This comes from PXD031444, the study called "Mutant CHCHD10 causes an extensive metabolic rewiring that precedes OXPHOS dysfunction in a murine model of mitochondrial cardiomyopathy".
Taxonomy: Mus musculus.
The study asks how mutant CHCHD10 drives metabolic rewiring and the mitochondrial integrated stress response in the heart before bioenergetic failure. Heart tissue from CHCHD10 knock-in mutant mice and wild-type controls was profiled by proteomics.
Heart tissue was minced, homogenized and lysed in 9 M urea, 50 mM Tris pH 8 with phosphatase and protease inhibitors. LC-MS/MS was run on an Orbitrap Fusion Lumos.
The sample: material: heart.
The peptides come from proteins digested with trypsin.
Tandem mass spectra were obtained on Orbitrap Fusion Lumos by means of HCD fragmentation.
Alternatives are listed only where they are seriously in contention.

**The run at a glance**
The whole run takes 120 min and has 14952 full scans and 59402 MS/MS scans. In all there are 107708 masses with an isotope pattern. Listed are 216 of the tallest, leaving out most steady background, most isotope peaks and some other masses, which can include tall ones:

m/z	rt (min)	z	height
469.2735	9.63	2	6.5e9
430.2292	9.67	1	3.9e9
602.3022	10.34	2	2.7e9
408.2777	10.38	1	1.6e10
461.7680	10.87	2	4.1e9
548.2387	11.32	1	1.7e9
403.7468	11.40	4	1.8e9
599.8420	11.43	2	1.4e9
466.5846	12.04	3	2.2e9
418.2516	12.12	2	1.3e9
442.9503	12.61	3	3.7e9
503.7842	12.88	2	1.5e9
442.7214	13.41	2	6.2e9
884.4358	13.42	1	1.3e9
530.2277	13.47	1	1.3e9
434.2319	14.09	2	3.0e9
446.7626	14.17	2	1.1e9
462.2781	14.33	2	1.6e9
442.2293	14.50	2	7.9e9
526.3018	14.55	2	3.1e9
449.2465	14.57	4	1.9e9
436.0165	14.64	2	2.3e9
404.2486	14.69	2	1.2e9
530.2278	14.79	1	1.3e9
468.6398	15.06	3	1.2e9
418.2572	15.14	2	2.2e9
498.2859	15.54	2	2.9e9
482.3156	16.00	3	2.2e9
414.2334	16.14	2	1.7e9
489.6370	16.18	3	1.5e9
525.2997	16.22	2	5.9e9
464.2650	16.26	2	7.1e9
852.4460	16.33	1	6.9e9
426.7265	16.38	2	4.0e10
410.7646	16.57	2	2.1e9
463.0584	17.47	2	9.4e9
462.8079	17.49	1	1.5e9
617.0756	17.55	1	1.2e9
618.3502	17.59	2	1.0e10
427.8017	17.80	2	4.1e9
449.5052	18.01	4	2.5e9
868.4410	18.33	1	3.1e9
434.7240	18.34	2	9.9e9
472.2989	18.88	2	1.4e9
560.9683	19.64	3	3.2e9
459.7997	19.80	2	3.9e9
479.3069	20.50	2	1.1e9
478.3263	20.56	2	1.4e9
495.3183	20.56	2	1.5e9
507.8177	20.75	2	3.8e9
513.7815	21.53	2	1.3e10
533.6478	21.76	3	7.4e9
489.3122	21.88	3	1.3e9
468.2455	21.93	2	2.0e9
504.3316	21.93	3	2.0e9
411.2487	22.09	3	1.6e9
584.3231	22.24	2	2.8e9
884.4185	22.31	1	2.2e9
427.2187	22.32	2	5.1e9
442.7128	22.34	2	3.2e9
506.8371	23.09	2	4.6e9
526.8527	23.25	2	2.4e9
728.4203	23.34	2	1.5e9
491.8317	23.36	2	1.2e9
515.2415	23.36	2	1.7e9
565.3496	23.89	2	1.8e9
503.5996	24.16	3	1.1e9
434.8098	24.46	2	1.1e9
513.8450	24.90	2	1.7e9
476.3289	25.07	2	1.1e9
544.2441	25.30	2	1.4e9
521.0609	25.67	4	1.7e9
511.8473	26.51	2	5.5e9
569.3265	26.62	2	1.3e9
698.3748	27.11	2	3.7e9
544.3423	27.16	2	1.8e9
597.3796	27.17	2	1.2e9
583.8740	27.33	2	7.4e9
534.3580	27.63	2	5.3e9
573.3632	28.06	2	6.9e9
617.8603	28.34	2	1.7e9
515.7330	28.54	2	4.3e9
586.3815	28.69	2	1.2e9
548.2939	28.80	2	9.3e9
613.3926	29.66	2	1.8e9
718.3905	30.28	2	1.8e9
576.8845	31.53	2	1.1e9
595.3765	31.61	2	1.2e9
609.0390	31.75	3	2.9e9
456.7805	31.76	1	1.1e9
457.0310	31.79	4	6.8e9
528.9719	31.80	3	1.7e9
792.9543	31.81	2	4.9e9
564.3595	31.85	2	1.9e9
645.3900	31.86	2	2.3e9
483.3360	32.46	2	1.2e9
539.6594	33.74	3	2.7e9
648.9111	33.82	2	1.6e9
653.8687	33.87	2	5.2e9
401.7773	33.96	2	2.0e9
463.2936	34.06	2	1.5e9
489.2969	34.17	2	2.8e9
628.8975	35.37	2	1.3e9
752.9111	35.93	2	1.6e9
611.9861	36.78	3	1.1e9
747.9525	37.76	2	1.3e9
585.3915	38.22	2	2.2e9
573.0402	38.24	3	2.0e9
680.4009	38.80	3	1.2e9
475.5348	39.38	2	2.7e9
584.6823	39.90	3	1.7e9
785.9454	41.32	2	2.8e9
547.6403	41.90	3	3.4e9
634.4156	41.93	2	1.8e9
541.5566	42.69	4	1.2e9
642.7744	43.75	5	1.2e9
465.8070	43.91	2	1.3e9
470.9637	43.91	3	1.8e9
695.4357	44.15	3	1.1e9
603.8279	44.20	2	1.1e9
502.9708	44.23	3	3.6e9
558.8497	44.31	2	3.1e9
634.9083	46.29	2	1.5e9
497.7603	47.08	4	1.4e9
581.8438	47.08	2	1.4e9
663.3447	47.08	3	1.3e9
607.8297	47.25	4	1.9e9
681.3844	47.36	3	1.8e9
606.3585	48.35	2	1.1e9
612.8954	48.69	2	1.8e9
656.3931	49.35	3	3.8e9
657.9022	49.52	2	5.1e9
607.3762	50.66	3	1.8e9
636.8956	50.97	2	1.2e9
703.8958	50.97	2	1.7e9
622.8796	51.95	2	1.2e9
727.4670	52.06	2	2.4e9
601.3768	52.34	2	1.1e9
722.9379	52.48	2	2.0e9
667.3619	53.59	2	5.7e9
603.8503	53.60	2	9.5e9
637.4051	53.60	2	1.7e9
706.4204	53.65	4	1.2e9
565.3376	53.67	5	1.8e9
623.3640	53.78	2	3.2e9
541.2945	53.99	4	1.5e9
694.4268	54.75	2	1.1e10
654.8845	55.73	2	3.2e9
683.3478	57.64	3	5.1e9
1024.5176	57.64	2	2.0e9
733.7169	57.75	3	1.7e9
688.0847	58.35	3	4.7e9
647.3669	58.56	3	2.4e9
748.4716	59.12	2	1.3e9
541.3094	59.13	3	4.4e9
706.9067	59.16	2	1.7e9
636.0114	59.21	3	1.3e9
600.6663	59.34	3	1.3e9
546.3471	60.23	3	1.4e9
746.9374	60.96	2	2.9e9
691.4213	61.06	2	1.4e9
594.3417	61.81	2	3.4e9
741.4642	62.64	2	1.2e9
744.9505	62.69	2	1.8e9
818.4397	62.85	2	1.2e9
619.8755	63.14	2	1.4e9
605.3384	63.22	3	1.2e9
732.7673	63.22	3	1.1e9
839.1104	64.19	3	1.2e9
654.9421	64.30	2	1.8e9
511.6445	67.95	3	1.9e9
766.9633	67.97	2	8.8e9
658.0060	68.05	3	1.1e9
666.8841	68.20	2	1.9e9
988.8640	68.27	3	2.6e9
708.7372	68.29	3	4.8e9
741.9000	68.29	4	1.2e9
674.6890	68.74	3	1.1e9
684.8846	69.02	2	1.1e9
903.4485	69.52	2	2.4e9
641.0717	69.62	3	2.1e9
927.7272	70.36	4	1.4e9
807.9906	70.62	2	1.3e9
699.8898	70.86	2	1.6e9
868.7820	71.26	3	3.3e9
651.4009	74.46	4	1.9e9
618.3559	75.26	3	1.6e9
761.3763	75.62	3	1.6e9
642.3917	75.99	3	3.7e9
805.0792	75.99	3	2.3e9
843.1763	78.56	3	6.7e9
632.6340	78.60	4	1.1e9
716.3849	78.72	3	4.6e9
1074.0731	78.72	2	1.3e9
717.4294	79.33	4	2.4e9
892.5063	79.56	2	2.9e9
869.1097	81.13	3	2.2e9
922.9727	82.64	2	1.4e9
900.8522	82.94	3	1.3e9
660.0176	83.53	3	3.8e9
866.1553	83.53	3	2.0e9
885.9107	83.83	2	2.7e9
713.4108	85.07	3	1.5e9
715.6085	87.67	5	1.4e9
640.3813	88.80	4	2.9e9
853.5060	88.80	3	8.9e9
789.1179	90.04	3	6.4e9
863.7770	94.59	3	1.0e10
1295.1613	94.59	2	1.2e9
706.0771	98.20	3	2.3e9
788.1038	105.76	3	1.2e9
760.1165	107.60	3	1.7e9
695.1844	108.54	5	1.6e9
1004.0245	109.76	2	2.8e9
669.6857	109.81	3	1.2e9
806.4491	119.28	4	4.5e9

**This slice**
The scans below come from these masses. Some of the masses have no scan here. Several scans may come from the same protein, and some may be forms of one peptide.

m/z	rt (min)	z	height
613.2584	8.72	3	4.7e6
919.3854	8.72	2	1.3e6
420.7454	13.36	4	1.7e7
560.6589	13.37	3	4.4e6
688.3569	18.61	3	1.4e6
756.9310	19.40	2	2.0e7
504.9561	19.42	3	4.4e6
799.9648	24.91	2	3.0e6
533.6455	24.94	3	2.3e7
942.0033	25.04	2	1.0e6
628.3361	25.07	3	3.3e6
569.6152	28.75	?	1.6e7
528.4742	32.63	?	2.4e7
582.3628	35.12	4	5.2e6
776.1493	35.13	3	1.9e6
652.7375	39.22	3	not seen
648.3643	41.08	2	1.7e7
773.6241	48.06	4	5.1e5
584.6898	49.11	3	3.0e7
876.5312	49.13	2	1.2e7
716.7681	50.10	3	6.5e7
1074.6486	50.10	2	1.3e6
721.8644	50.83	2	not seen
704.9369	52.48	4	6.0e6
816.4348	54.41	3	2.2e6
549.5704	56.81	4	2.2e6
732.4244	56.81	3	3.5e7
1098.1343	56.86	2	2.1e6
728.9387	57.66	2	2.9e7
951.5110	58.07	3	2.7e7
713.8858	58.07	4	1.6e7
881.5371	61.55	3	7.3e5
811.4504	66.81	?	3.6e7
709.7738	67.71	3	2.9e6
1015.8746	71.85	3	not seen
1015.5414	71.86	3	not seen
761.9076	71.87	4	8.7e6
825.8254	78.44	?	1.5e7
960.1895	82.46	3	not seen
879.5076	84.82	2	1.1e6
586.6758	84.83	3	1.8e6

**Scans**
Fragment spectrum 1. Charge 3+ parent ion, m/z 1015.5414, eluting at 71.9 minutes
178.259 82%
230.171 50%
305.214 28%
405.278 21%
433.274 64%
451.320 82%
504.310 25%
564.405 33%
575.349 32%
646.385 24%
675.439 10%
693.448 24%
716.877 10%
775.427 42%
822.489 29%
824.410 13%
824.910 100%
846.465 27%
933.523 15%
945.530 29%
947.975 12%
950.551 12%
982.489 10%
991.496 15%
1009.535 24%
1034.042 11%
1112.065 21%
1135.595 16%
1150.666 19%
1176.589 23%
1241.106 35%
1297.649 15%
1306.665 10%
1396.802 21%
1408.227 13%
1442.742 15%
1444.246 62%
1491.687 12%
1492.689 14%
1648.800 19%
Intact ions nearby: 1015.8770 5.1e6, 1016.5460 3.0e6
Candidates, best first: {"(+304.21)-QAAAEAVSERDTDFVSLQEELK(+304.21)": "99%"}
From: Sarcolemmal membrane-associated protein (Slmap, Q3URD3)
What each peak is:
305.214	cleaved tag
405.278	a1+
433.274	b1+
451.320	y1+
504.310	b2+
564.405	y2+
575.349	b3+
646.385	b4+
675.439	y3-H2O+
693.448	y3+
716.877	b11++
775.427	b5+
822.489	y4+
824.910	b13++
846.465	b6+
933.523	y5-NH3+
945.530	b7+
947.975	b15++
950.551	y5+
982.489	b16-H2O++
991.496	b16++
1009.535	prec-H2O+++
1112.065	b18++
1135.595	y17++
1150.666	y7+
1176.589	b19++
1241.106	b20++
1297.649	b21++
1306.665	y21++
1396.802	y9+
1648.800	b13+

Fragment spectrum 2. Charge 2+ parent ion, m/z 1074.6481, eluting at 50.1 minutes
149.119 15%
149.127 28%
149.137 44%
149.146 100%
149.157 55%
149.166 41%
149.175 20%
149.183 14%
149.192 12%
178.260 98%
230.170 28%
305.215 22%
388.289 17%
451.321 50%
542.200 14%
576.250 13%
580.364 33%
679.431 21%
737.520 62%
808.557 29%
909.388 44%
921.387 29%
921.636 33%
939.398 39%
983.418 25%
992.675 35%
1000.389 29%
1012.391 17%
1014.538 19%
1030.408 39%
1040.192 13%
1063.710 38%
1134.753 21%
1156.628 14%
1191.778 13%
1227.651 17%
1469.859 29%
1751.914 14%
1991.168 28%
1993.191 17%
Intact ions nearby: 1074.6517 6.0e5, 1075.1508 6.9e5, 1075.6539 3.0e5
Candidates, best first: {"(+304.21)-K(+304.21)ALAAAGYDVEK(+304.21)": "99%"}
From: Histone H1.3 (H1-3, P43277) (or a close relative)
What each peak is:
305.215	cleaved tag
451.321	y1+
580.364	y2+
679.431	y3+
737.520	b1+
808.557	b2+
921.636	b3+
992.675	b4+
1014.538	y6+
1063.710	b5+
1134.753	b6+
1156.628	y8+
1191.778	b7+
1227.651	y9+
1469.859	b9+

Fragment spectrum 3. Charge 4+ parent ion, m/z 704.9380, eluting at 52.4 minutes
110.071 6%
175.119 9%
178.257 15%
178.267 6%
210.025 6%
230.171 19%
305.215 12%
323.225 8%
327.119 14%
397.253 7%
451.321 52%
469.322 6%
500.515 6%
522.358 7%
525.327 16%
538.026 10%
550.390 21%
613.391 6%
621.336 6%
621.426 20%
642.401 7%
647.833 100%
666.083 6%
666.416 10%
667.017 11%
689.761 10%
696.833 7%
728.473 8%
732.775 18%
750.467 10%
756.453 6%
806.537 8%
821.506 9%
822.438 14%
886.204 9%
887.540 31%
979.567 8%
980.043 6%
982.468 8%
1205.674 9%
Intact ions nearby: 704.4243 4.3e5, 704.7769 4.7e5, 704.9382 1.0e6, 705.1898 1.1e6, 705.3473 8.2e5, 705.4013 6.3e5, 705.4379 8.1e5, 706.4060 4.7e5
Candidates, best first: {"(+304.21)-K(+304.21)SIIK(+304.21)EPESAAEAVK(+304.21)": "99%"}
From: ATP-dependent clpX-like chaperone, mitochondrial (Clpx, Q9JHS4)
What each peak is:
305.215	cleaved tag
451.321	y1+
469.322	b3++
538.026	b6+++
550.390	y2+
613.391	b8+++
621.426	y3+
642.401	b9+++
666.083	b10+++
666.416	b10+++ iso1
689.761	b11+++
732.775	b12+++
750.467	y4+
756.453	b13+++
806.537	b6++
821.506	y5+
979.567	y7+
1205.674	y9+

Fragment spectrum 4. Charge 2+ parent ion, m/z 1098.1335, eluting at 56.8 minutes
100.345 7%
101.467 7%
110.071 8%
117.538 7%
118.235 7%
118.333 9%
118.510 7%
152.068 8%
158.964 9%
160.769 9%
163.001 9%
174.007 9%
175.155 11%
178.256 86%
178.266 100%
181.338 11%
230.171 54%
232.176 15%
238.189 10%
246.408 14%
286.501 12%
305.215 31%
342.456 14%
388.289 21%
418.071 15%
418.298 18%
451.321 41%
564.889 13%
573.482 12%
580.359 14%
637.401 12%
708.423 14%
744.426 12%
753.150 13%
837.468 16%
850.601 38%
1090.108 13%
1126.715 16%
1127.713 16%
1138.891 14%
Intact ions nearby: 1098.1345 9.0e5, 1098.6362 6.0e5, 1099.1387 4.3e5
Candidates, best first: {"(+304.21)-LK(+304.21)FEMTEQEK(+304.21)": "99%"}
From: Sarcolemmal membrane-associated protein (Slmap, Q3URD3)
What each peak is:
305.215	cleaved tag
418.298	b1+
451.321	y1+
580.359	y2+
708.423	y3+
744.426	b7++
837.468	y4+
850.601	b2+
1126.715	b4+
1127.713	b4+ iso1

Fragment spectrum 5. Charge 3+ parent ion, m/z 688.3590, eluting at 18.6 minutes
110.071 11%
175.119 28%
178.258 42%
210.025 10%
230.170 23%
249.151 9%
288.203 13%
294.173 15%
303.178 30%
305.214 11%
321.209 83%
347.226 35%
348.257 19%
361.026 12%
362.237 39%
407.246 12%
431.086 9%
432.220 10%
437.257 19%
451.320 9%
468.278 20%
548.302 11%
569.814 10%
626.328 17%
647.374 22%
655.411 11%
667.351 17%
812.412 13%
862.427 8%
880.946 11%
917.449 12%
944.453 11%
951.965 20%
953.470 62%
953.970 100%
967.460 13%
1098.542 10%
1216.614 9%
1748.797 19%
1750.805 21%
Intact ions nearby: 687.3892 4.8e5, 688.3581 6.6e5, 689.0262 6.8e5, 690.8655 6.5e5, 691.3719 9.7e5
Candidates, best first: {"(+304.21)-YAGTDEEK(+304.21)EEQR": "90%"}
From: Putative deoxyribonuclease TATDN3 (Tatdn3, Q3U1C6)
What each peak is:
175.119	y1+
303.178	y2+
305.214	cleaved tag
432.220	y3+
468.278	b1+
626.328	y7++
812.412	b5+
880.946	b10++

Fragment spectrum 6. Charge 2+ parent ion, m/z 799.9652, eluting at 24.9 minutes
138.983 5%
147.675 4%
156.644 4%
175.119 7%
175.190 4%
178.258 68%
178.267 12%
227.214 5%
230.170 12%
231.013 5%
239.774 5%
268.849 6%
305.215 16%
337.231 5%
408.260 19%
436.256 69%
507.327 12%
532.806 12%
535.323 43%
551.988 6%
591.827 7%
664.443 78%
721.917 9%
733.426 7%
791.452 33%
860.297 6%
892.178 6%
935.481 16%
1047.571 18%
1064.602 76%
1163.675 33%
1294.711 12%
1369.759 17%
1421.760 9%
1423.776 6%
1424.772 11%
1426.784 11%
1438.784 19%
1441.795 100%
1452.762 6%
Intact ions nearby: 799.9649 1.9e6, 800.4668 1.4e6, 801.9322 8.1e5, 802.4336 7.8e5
Candidates, best first: {"(+304.21)-MVPTSDK(+304.21)GR": "98%"}
From: Elongation factor 2 (Eef2, P58252)
What each peak is:
175.119	y1+
305.215	cleaved tag
408.260	a1+
436.256	b1+
507.327	a2+
532.806	y7++
535.323	b2+
664.443	y3+
733.426	b4+
791.452	prec-NH3++
935.481	b6+
1047.571	y7-NH3+
1064.602	y7+
1163.675	y8+

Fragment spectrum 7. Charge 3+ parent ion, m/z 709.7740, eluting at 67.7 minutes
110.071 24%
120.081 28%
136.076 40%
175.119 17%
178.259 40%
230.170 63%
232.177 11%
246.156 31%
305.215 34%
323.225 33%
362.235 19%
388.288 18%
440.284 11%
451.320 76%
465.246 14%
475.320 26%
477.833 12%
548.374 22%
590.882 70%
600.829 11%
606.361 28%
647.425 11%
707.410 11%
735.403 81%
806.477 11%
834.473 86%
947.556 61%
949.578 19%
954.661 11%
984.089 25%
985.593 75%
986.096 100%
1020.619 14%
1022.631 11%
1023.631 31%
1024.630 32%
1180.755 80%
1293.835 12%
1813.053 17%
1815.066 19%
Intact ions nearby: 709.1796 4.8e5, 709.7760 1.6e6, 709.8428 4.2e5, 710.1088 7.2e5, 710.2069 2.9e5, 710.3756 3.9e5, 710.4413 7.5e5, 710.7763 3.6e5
Candidates, best first: {"(+304.21)-GLMEVLPEAK(+304.21)K(+304.21)": "99%"}
From: ADP-ribosylhydrolase ARH1 (Adprh, P54923)
What each peak is:
305.215	cleaved tag
362.235	b1+
451.320	y1+
475.320	b2+
477.833	y3++
590.882	y5++
606.361	b3+
647.425	y6++
707.410	a4+
735.403	b4+
806.477	a5+
834.473	b5+
947.556	b6+
954.661	y3+
1180.755	y5+
1293.835	y6+

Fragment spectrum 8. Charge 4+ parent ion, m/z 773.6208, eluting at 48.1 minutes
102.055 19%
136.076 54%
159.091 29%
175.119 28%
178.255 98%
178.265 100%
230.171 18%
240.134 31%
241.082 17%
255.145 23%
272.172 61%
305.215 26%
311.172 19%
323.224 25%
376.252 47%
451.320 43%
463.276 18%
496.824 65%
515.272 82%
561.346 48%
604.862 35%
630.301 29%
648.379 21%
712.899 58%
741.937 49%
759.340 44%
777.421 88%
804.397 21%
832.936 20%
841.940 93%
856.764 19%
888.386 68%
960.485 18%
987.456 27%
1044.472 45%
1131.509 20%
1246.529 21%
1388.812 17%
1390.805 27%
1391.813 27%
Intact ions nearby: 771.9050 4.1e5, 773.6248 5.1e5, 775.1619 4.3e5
Candidates, best first: {"(+304.21)-APSK(+304.21)ESSEEEYDSGVEEDGWPR": "99%"}
From: ATP-dependent clpX-like chaperone, mitochondrial (Clpx, Q9JHS4)
What each peak is:
102.055	Imm-E
136.076	Imm-Y
159.091	Imm-W
175.119	y1+
255.145	y2-NH3+
272.172	y2+
305.215	cleaved tag
376.252	b1+
496.824	b4++
515.272	y4+
561.346	b5++
604.862	b6++
630.301	y5+
648.379	b7++
712.899	b8++
759.340	y6+
777.421	b9++
832.936	b10-H2O++
841.940	b10++
888.386	y7+
987.456	y8+
1044.472	y9+
1131.509	y10+
1246.529	y11+

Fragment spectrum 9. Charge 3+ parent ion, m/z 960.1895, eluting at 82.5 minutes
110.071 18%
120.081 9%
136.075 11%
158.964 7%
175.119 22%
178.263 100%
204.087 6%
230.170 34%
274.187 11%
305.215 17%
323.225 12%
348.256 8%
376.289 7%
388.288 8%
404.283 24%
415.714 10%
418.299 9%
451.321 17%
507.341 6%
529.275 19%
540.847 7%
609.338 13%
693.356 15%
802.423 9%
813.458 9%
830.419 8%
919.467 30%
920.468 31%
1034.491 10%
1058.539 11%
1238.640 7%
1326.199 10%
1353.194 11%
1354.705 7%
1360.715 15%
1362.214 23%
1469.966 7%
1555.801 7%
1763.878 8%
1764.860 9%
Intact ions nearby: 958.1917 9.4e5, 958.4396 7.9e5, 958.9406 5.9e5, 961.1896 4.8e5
Candidates, best first: {"(+304.21)-VC(+57.02)EHLNLLEK(+304.21)DYFGLTYR": "90%"}
From: Band 4.1-like protein 3 (Epb41l3, Q9WV92)
What each peak is:
110.071	Imm-H
120.081	Imm-F
136.075	Imm-Y
175.119	y1+
305.215	cleaved tag
376.289	a1+
404.283	b1+
415.714	b4++
529.275	b6++
609.338	y5+
693.356	b3+
802.423	a4+
830.419	b4+
919.467	y7+
920.468	y7+ iso1
1034.491	y8+

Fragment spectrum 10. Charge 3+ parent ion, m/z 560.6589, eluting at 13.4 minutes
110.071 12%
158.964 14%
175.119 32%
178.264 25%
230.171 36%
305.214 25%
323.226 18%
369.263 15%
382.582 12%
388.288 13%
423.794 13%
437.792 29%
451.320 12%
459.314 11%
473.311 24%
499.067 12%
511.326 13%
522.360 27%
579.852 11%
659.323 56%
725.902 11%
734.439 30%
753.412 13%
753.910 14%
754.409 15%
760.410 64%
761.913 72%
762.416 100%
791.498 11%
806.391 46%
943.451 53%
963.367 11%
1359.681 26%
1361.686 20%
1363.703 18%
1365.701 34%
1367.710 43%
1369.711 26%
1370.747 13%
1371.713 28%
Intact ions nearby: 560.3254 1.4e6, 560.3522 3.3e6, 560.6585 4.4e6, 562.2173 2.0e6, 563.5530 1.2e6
Candidates, best first: {"(+304.21)-K(+304.21)HFGAGGNQR": "90%"}
From: Vacuolar protein sorting-associated protein 35 (Vps35, Q9EQH3)
What each peak is:
110.071	Imm-H
175.119	y1+
305.214	cleaved tag
369.263	b1++
437.792	b2++
511.326	b3++
659.323	y7+
806.391	y8+
943.451	y9+

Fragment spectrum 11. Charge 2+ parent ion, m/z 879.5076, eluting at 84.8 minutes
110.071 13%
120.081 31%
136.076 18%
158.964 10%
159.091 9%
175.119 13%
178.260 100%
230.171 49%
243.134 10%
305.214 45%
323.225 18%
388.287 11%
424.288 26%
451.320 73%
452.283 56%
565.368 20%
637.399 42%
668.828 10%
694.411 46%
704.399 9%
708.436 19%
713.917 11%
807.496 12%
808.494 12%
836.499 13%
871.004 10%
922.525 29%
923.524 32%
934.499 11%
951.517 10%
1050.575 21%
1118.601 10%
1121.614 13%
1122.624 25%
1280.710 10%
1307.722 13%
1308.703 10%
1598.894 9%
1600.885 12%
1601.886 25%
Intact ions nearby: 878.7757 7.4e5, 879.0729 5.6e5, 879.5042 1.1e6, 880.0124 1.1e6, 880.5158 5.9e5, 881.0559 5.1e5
Candidates, best first: {"(+304.21)-FIEIDQAWK(+304.21)": "99%"}
From: DnaJ homolog subfamily C member 24 (Dnajc24, Q91ZF0)
What each peak is:
120.081	Imm-F
159.091	Imm-W
243.134	internal IE
305.214	cleaved tag
424.288	a1+
451.320	y1+
452.283	b1+
565.368	b2+
637.399	y2+
694.411	b3+
708.436	y3+
807.496	b4+
808.494	b4+ iso1
836.499	y4+
871.004	prec-NH3++
922.525	b5+
923.524	b5+ iso1
934.499	y5-NH3+
951.517	y5+
1050.575	b6+
1121.614	b7+

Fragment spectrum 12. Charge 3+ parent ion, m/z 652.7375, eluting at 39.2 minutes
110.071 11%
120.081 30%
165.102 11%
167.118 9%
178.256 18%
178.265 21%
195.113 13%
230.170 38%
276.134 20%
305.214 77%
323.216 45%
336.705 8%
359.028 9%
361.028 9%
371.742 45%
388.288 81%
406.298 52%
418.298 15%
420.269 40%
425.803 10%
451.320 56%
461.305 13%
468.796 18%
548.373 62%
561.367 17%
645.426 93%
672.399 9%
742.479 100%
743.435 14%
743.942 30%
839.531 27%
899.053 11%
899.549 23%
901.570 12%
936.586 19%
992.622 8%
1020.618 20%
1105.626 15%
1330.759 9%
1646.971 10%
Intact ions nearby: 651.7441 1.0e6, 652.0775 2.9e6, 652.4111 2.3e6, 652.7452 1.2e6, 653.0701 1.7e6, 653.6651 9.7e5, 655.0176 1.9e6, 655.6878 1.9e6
Candidates, best first: {"LAFQQK(+304.21)PPPPPK(+304.21)": "99%"}
From: ATP-dependent clpX-like chaperone, mitochondrial (Clpx, Q9JHS4)
What each peak is:
120.081	Imm-F
167.118	b2-H2O+
195.113	internal PP
276.134	internal FQ
305.214	cleaved tag
323.216	y3++
371.742	y4++
420.269	y5++
451.320	y1+
468.796	y6++
548.373	y2+
561.367	internal QK(+304.21)
645.426	y3+
742.479	y4+
839.531	y5+
936.586	y6+
992.622	a6+
1020.618	b6+

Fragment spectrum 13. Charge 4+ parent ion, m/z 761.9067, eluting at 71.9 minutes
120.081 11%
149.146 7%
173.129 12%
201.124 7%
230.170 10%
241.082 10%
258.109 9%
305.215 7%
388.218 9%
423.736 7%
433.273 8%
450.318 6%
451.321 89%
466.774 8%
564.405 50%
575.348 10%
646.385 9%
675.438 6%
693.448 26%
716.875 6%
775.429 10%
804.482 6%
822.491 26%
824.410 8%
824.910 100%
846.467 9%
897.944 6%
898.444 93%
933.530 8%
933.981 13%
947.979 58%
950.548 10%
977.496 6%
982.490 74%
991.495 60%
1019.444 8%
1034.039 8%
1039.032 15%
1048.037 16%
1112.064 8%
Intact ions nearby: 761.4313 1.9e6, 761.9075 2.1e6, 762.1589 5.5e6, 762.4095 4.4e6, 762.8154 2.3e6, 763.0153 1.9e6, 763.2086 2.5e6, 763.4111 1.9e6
Same neutral mass as scan 1, at another charge and at about the same time. Recurring here: scan 1's b15++, b16++, b18++, y1+, y2+, y3+, y4+ and y5+.
Candidates, best first: {"(+304.21)-QAAAEAVSERDTDFVSLQEELK(+304.21)": "99%"}
From: Sarcolemmal membrane-associated protein (Slmap, Q3URD3)
What each peak is:
120.081	Imm-F
173.129	internal SL-CO
201.124	internal SL
258.109	internal QE
305.215	cleaved tag
433.273	b1+
451.321	y1+
466.774	y5-H2O++
564.405	y2+
575.348	b3+
646.385	b4+
675.438	y3-H2O+
693.448	y3+
716.875	b11++
775.429	b5+
804.482	y4-H2O+
822.491	y4+
824.910	b13++
846.467	b6+
898.444	b14++
933.530	y5-NH3+
947.979	b15++
950.548	y5+
982.490	b16-H2O++
991.495	b16++
1039.032	b17-H2O++
1048.037	b17++
1112.064	b18++

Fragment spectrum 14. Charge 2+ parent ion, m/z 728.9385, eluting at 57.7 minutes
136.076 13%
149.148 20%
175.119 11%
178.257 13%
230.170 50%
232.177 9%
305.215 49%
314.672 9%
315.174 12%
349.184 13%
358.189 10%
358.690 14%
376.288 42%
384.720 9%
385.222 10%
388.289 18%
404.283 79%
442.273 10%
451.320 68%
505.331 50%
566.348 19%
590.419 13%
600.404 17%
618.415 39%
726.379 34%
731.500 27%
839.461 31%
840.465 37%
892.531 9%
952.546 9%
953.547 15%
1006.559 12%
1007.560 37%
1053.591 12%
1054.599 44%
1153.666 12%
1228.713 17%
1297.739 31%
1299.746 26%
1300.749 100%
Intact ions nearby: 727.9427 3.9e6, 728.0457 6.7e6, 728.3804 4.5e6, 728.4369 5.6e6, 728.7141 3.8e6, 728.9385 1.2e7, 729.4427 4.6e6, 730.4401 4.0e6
Candidates, best first: {"(+304.21)-VTILC(+57.02)DK(+304.21)": "99%"}
From: Polyadenylate-binding protein 2 (Pabpn1, Q8CCS6) (or a close relative)
What each peak is:
305.215	cleaved tag
376.288	a1+
404.283	b1+
451.320	y1+
505.331	b2+
566.348	y2+
590.419	a3+
600.404	b3-H2O+
618.415	b3+
726.379	y3+
731.500	b4+
839.461	y4+
952.546	y5+
1006.559	b6+
1053.591	y6+

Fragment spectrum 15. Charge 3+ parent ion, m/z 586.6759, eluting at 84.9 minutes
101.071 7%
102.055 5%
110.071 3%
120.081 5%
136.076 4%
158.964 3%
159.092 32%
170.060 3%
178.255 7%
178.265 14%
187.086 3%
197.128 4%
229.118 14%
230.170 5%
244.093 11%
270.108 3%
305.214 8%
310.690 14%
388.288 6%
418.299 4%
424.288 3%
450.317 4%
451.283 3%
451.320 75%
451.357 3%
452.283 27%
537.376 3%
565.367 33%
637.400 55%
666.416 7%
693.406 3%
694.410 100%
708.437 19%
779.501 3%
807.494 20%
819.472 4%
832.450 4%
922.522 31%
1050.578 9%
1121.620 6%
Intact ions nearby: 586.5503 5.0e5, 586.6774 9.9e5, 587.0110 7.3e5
The same neutral mass as scan 11, at another charge and at about the same time. The peaks in common include scan 11's b3+, b4+, b5+, b6+, b7+, y1+, y2+ and y3+.
Candidates, best first: {"(+304.21)-FIEIDQAWK(+304.21)": "99%"}
From: DnaJ homolog subfamily C member 24 (Dnajc24, Q91ZF0)
What each peak is:
101.071	Imm-Q
102.055	Imm-E
120.081	Imm-F
159.092	Imm-W
229.118	internal ID
244.093	internal DQ
305.214	cleaved tag
310.690	y2-NH3++
424.288	a1+
451.320	y1+
452.283	b1+
537.376	a2+
565.367	b2+
637.400	y2+
666.416	a3+
694.410	b3+
708.437	y3+
779.501	a4+
807.494	b4+
819.472	y4-NH3+
922.522	b5+
1050.578	b6+
1121.620	b7+

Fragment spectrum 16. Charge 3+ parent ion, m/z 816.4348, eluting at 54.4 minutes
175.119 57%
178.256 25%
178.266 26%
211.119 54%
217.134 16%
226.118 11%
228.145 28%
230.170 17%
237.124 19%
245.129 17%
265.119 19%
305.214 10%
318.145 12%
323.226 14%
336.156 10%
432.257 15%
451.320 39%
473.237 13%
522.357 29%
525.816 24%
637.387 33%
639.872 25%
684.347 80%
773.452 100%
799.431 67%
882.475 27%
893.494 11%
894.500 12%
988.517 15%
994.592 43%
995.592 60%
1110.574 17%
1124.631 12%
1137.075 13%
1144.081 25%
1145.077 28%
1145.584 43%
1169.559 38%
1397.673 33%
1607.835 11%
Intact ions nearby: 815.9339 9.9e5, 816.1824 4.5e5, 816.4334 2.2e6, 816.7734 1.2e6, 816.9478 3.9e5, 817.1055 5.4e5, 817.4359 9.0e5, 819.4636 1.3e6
Candidates, best first: {"ARPFPDGLAEDIDK(+304.21)GEVSAR": "90%"}
From: Elongation factor 2 (Eef2, P58252)
What each peak is:
175.119	y1+
211.119	b2-NH3+
228.145	b2+
305.214	cleaved tag
432.257	y4+
525.816	y7++
639.872	y9++
684.347	b6+
882.475	y14++
988.517	y16++
1110.574	y18++
1169.559	b11+
1397.673	b13+

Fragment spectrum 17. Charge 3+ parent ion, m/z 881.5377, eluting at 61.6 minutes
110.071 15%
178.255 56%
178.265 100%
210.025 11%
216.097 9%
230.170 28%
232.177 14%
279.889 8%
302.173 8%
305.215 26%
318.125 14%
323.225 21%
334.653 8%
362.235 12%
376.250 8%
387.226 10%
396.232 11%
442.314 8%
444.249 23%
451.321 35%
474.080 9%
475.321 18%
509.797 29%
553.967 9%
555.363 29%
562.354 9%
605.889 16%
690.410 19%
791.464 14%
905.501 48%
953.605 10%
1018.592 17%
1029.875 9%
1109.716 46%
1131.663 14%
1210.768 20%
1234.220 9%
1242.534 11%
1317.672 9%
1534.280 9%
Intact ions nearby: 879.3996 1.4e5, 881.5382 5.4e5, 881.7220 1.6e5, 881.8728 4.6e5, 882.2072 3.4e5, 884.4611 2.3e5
Candidates, best first: {"(+304.21)-GISQTNLITTVTPEK(+304.21)K(+304.21)": "99%"}
From: Band 4.1-like protein 3 (Epb41l3, Q9WV92)
What each peak is:
302.173	internal TTV
305.215	cleaved tag
362.235	b1+
442.314	y2++
451.321	y1+
475.321	b2+
555.363	y4++
562.354	b3+
605.889	y5++
690.410	b4+
791.464	b5+
905.501	b6+
1018.592	b7+
1109.716	y4+
1131.663	b8+
1210.768	y5+

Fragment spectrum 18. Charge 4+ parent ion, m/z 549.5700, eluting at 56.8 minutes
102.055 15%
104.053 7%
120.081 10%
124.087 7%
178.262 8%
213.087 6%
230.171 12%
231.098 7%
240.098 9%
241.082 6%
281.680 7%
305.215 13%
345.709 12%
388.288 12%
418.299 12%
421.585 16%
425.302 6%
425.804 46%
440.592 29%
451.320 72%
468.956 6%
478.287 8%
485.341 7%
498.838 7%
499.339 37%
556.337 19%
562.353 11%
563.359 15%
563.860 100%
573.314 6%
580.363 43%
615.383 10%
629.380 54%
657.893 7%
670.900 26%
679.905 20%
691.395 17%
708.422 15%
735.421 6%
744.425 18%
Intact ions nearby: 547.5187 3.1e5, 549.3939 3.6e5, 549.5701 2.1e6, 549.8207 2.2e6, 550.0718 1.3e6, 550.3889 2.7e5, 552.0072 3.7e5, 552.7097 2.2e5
The same neutral mass as scan 4, in a different charge state and at about the same time. Shared peaks include that scan's b1+, b7++, y1+, y2+ and y3+.
Candidates, best first: {"(+304.21)-LK(+304.21)FEMTEQEK(+304.21)": "99%"}
From: Sarcolemmal membrane-associated protein (Slmap, Q3URD3)
What each peak is:
102.055	Imm-E
104.053	Imm-M
120.081	Imm-F
213.087	internal TE-H2O
231.098	internal TE
281.680	y2-H2O++
305.215	cleaved tag
345.709	y3-H2O++
418.299	b1+
425.804	b2++
451.320	y1+
499.339	b3++
562.353	y2-H2O+
563.860	b4++
580.363	y2+
629.380	b5++
670.900	b6-H2O++
679.905	b6++
691.395	y3-NH3+
708.422	y3+
735.421	b7-H2O++
744.425	b7++

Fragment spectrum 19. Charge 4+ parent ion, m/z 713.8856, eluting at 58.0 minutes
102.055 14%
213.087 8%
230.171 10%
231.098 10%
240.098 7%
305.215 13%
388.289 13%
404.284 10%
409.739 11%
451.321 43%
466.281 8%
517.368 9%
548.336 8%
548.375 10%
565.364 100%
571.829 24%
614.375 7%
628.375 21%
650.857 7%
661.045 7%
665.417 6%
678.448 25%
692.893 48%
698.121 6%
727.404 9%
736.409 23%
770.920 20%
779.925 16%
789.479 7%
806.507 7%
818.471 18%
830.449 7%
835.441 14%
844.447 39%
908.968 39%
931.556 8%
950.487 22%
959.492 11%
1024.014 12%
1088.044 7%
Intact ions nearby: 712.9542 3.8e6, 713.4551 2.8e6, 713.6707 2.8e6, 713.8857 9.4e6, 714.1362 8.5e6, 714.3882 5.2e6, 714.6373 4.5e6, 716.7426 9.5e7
Candidates, best first: {"(+304.21)-IREDLPNLESSEETEQINK(+304.21)": "99%"}
From: Vacuolar protein sorting-associated protein 35 (Vps35, Q9EQH3)
What each peak is:
102.055	Imm-E
213.087	internal ET-H2O
231.098	internal ET
305.215	cleaved tag
409.739	b4++
451.321	y1+
466.281	b5++
548.336	y2-NH3+
565.364	y2+
571.829	b7++
628.375	b8++
678.448	y3+
692.893	b9++
727.404	b10-H2O++
736.409	b10++
770.920	b11-H2O++
779.925	b11++
789.479	y4-NH3+
806.507	y4+
818.471	b4+
835.441	b12-H2O++
844.447	b12++
908.968	b13++
931.556	b5+
950.487	b14-H2O++
959.492	b14++
1024.014	b15++
1088.044	b16++

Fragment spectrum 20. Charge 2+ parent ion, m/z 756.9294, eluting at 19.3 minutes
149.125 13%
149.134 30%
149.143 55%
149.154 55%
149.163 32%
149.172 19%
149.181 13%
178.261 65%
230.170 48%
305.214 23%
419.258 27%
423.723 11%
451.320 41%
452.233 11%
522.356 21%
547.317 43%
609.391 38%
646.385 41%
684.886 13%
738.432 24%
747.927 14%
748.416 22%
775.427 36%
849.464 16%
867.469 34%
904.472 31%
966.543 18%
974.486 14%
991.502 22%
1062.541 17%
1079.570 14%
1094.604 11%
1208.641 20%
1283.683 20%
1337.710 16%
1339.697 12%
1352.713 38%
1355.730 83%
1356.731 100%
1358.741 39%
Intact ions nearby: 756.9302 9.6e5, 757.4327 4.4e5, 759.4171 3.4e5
Candidates, best first: {"(+304.21)-NQVEESAK(+304.21)": "99%"}
From: Sarcolemmal membrane-associated protein (Slmap, Q3URD3)
What each peak is:
305.214	cleaved tag
419.258	b1+
451.320	y1+
522.356	y2+
547.317	b2+
609.391	y3+
646.385	b3+
738.432	y4+
747.927	prec-H2O++
748.416	prec-NH3++
775.427	b4+
849.464	y5-H2O+
867.469	y5+
904.472	b5+
966.543	y6+
991.502	b6+
1062.541	b7+
1094.604	y7+

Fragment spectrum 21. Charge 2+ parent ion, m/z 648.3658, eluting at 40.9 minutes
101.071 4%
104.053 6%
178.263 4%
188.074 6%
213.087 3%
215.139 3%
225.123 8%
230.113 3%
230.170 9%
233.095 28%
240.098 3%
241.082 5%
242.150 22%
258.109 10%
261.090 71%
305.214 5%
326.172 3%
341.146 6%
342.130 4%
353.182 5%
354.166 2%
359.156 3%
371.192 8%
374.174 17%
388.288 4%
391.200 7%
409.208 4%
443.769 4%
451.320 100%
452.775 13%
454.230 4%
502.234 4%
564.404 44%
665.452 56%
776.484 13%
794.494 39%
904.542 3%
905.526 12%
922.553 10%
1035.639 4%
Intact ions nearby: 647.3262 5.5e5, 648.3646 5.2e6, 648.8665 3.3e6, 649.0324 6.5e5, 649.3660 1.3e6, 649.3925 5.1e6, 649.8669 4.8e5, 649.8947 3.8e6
Candidates, best first: {"(+42.01)-M(+15.99)ALQETLK(+304.21)": "50%", "(+42.01)-M(+15.99)ALEQTLK(+304.21)": "25%"}
These differ by one swap of neighbours.
What each peak is (best match):
101.071	Imm-Q
104.053	Imm-M
215.139	internal TL
230.113	internal QE-CO
233.095	a2+
240.098	internal QE-H2O
242.150	internal LQ
258.109	internal QE
261.090	b2+
305.214	cleaved tag
341.146	internal QET-H2O
353.182	internal LQE-H2O
359.156	internal QET
371.192	internal LQE
374.174	b3+
451.320	y1+
452.775	y5-H2O++
502.234	b4+
564.404	y2+
665.452	y3+
776.484	y4-H2O+
794.494	y4+
904.542	y5-H2O+
905.526	y5-NH3+
922.553	y5+
1035.639	y6+

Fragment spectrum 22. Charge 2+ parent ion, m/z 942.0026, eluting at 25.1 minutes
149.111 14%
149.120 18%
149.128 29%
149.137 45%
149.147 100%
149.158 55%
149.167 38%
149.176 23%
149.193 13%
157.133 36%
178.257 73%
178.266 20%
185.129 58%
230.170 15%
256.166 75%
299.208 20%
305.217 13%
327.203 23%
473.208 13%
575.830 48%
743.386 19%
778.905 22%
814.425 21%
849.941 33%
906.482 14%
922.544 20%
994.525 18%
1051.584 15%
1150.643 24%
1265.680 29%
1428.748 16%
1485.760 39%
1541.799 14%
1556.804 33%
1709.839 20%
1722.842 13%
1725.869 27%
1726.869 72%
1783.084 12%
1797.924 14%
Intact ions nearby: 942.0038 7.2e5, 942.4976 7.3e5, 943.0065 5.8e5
Candidates, best first: {"ALAAAGYDVEK(+304.21)NNSR": "99%"}
From: Histone H1.3 (H1-3, P43277) (or a close relative)
What each peak is:
157.133	a2+
185.129	b2+
256.166	b3+
299.208	a4+
305.217	cleaved tag
327.203	b4+
473.208	y4-NH3+
575.830	y7++
743.386	y10++
778.905	y11++
814.425	y12++
849.941	y13++
906.482	y14++
922.544	y5+
1051.584	y6+
1150.643	y7+
1265.680	y8+
1428.748	y9+
1485.760	y10+
1556.804	y11+

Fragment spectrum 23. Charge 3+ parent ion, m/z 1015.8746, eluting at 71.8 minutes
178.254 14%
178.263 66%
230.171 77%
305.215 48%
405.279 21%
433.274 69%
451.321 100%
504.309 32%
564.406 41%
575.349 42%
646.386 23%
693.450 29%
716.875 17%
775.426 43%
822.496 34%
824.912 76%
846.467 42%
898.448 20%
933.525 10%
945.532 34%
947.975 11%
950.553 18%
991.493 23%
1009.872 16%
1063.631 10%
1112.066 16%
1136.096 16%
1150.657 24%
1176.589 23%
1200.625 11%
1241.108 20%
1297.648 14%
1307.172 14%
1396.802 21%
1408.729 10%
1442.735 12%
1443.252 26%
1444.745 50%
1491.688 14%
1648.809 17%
Candidates, best first: {"(+304.21)-QAAAEAVSERDTDFVSLQEELK(+304.21) at M+1": "99%"}
From: Sarcolemmal membrane-associated protein (Slmap, Q3URD3)
What each peak is:
305.215	cleaved tag
405.279	a1+
433.274	b1+
451.321	y1+
504.309	b2+
564.406	y2+
575.349	b3+
646.386	b4+
693.450	y3+
716.875	b11++
775.426	b5+
822.496	y4+
824.912	b13++
846.467	b6+
898.448	b14++
933.525	y5-NH3+
945.532	b7+
947.975	b15++
950.553	y5+
991.493	b16++
1009.872	prec-NH3+++
1063.631	y6+
1112.066	b18++
1150.657	y7+
1176.589	b19++
1241.108	b20++
1297.648	b21++
1396.802	y9+
1648.809	b13+

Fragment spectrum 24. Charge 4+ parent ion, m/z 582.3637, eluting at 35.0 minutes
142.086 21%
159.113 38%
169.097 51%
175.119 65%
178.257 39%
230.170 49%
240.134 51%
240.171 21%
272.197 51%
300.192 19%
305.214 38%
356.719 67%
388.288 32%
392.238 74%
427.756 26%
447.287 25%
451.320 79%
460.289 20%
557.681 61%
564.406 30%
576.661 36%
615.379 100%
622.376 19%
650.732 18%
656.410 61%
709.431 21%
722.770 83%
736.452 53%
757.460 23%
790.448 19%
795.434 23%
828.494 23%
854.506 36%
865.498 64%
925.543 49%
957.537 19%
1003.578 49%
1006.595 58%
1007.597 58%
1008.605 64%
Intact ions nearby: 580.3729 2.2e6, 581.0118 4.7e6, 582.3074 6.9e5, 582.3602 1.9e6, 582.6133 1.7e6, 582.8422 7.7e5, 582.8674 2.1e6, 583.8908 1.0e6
Candidates, best first: {"(+304.21)-K(+304.21)K(+304.21)AEEATPVTALR": "99%"}
From: Band 4.1-like protein 3 (Epb41l3, Q9WV92)
What each peak is:
175.119	y1+
305.214	cleaved tag
460.289	y4+
557.681	b7+++
656.410	y6+
757.460	y7+
828.494	y8+
957.537	y9+

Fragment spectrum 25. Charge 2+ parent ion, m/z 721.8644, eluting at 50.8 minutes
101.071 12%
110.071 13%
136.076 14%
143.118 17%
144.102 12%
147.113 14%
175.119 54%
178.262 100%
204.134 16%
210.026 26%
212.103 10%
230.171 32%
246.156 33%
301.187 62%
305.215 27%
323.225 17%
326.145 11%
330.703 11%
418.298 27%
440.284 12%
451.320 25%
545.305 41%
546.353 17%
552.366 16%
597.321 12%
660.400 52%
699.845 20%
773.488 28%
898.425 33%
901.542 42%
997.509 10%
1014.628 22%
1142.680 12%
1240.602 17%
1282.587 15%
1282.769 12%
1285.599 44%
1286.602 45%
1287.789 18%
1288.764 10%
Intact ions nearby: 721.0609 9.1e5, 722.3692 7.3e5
Candidates, best first: {"(+304.21)-YEWDVAEAR": "99%"}
From: Elongation factor 2 (Eef2, P58252)
What each peak is:
136.076	Imm-Y
175.119	y1+
246.156	y2+
305.215	cleaved tag
440.284	a1+
545.305	y5+
597.321	b2+
898.425	b4+

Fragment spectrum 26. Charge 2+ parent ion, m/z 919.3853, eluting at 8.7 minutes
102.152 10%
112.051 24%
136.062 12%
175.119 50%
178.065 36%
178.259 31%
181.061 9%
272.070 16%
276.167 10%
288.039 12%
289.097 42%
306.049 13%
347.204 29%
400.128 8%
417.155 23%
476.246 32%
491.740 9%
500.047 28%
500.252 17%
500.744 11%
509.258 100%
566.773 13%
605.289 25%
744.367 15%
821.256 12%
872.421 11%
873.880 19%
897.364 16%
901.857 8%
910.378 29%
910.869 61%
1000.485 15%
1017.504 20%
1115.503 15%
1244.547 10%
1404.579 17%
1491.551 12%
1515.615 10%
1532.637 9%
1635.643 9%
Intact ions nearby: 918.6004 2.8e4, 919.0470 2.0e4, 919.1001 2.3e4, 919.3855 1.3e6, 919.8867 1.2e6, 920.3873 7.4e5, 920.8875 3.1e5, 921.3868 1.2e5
Candidates, best first: {"C(+57.02)QQC(+57.02)EDQQREEATR": "99%"}
From: Sarcolemmal membrane-associated protein (Slmap, Q3URD3)
What each peak is:
175.119	y1+
272.070	b2-NH3+
276.167	y2+
289.097	b2+
347.204	y3+
400.128	b3-NH3+
417.155	b3+
476.246	y4+
500.252	y8-H2O++
500.744	y8-NH3++
509.258	y8++
566.773	y9++
605.289	y5+
744.367	y6-NH3+
821.256	b6+
872.421	y7-NH3+
910.378	prec-H2O++
910.869	prec-NH3++
1000.485	y8-NH3+
1017.504	y8+
1115.503	y9-NH3+
1244.547	y10-NH3+
1404.579	y11-NH3+
1491.551	b11+
1532.637	y12-NH3+

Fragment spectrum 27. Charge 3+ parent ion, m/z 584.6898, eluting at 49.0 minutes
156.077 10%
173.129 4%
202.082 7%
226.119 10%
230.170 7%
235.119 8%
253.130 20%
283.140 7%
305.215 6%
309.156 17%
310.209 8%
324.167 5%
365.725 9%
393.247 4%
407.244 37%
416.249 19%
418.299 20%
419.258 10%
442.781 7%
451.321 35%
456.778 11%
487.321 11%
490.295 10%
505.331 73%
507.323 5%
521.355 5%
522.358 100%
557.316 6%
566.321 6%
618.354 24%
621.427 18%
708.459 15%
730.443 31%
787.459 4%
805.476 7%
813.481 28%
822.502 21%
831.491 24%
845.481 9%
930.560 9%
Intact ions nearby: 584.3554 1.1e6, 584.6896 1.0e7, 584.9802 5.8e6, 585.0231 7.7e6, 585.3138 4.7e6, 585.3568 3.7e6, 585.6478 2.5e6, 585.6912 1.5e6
Candidates, best first: {"(+304.21)-LSPQTVNSVAK(+304.21)": "99%"}
From: Sorcin (Sri, Q6P069)
What each peak is:
202.082	internal NS
226.119	internal PQ
305.215	cleaved tag
418.299	b1+
451.321	y1+
487.321	b2-H2O+
505.331	b2+
522.358	y2+
621.427	y3+
708.459	y4+
730.443	b4+
805.476	y5-NH3+
813.481	b5-H2O+
822.502	y5+
831.491	b5+
930.560	b6+

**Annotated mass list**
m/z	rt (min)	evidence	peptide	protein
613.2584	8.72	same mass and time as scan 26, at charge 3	C(+57.02)QQC(+57.02)EDQQREEATR	Slmap
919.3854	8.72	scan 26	C(+57.02)QQC(+57.02)EDQQREEATR	Slmap
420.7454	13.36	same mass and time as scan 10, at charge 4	(+304.21)-K(+304.21)HFGAGGNQR	Vps35
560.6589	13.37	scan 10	(+304.21)-K(+304.21)HFGAGGNQR	Vps35
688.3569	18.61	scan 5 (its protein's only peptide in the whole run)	(+304.21)-YAGTDEEK(+304.21)EEQR	Tatdn3 (rests on one peptide)
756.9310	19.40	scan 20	(+304.21)-NQVEESAK(+304.21)	Slmap
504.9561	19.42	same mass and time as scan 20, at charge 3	(+304.21)-NQVEESAK(+304.21)	Slmap
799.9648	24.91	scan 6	(+304.21)-MVPTSDK(+304.21)GR	Eef2
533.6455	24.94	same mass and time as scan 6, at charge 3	(+304.21)-MVPTSDK(+304.21)GR	Eef2
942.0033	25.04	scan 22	ALAAAGYDVEK(+304.21)NNSR	H1-3 (or a close relative)
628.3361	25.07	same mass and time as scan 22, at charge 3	ALAAAGYDVEK(+304.21)NNSR	H1-3 (or a close relative)
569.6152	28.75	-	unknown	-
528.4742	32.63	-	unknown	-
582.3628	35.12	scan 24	(+304.21)-K(+304.21)K(+304.21)AEEATPVTALR	Epb41l3
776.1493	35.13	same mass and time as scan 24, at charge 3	(+304.21)-K(+304.21)K(+304.21)AEEATPVTALR	Epb41l3
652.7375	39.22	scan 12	LAFQQK(+304.21)PPPPPK(+304.21)	Clpx
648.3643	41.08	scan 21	(+42.01)-M(+15.99)ALQETLK(+304.21) (only a guess)	-
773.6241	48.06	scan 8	(+304.21)-APSK(+304.21)ESSEEEYDSGVEEDGWPR	Clpx
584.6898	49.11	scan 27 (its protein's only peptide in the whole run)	(+304.21)-LSPQTVNSVAK(+304.21)	Sri (rests on one peptide)
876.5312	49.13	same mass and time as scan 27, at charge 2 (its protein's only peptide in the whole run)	(+304.21)-LSPQTVNSVAK(+304.21)	Sri (rests on one peptide)
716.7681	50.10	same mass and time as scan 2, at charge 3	(+304.21)-K(+304.21)ALAAAGYDVEK(+304.21)	H1-3 (or a close relative)
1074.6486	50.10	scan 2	(+304.21)-K(+304.21)ALAAAGYDVEK(+304.21)	H1-3 (or a close relative)
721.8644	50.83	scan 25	(+304.21)-YEWDVAEAR	Eef2
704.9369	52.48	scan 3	(+304.21)-K(+304.21)SIIK(+304.21)EPESAAEAVK(+304.21)	Clpx
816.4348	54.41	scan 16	ARPFPDGLAEDIDK(+304.21)GEVSAR	Eef2
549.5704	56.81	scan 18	(+304.21)-LK(+304.21)FEMTEQEK(+304.21)	Slmap
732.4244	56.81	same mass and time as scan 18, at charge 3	(+304.21)-LK(+304.21)FEMTEQEK(+304.21)	Slmap
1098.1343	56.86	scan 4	(+304.21)-LK(+304.21)FEMTEQEK(+304.21)	Slmap
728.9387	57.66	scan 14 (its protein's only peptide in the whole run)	(+304.21)-VTILC(+57.02)DK(+304.21)	Pabpn1 (or a close relative) (rests on one peptide)
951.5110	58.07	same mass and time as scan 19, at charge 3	(+304.21)-IREDLPNLESSEETEQINK(+304.21)	Vps35
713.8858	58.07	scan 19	(+304.21)-IREDLPNLESSEETEQINK(+304.21)	Vps35
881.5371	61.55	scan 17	(+304.21)-GISQTNLITTVTPEK(+304.21)K(+304.21)	Epb41l3
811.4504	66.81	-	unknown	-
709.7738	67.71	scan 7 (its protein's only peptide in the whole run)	(+304.21)-GLMEVLPEAK(+304.21)K(+304.21)	Adprh (rests on one peptide)
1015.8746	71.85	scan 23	(+304.21)-QAAAEAVSERDTDFVSLQEELK(+304.21) at M+1	Slmap
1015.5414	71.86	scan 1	(+304.21)-QAAAEAVSERDTDFVSLQEELK(+304.21)	Slmap
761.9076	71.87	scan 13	(+304.21)-QAAAEAVSERDTDFVSLQEELK(+304.21)	Slmap
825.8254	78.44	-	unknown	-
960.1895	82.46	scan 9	(+304.21)-VC(+57.02)EHLNLLEK(+304.21)DYFGLTYR	Epb41l3
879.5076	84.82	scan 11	(+304.21)-FIEIDQAWK(+304.21)	Dnajc24
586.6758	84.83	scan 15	(+304.21)-FIEIDQAWK(+304.21)	Dnajc24

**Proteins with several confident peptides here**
- Scans 1, 4, 13, 18, 20, 23 and 26: 4 peptides of Sarcolemmal membrane-associated protein (Slmap, Q3URD3). These scans cover residues 553-560, 606-627, 658-671 and 783-792 of its 845 residues.
- Scans 2 and 22: 2 peptides of Histone H1.3 (H1-3, P43277). These scans cover residues 65-80 of its 221 residues. Each could also come from a close relative.
- Scans 3, 8 and 12: 3 peptides of ATP-dependent clpX-like chaperone, mitochondrial (Clpx, Q9JHS4). These scans cover residues 145-171 and 606-627 of its 634 residues.
- Scans 6, 16 and 25: 3 peptides of Elongation factor 2 (Eef2, P58252). These scans cover residues 401-409, 606-625 and 639-647 of its 858 residues.
- Scans 9, 17 and 24: 3 peptides of Band 4.1-like protein 3 (Epb41l3, Q9WV92). These scans cover residues 147-164, 484-499 and 512-524 of its 929 residues.
- Scans 10 and 19: 2 peptides of Vacuolar protein sorting-associated protein 35 (Vps35, Q9EQH3). These scans cover residues 515-524 and 750-768 of its 796 residues.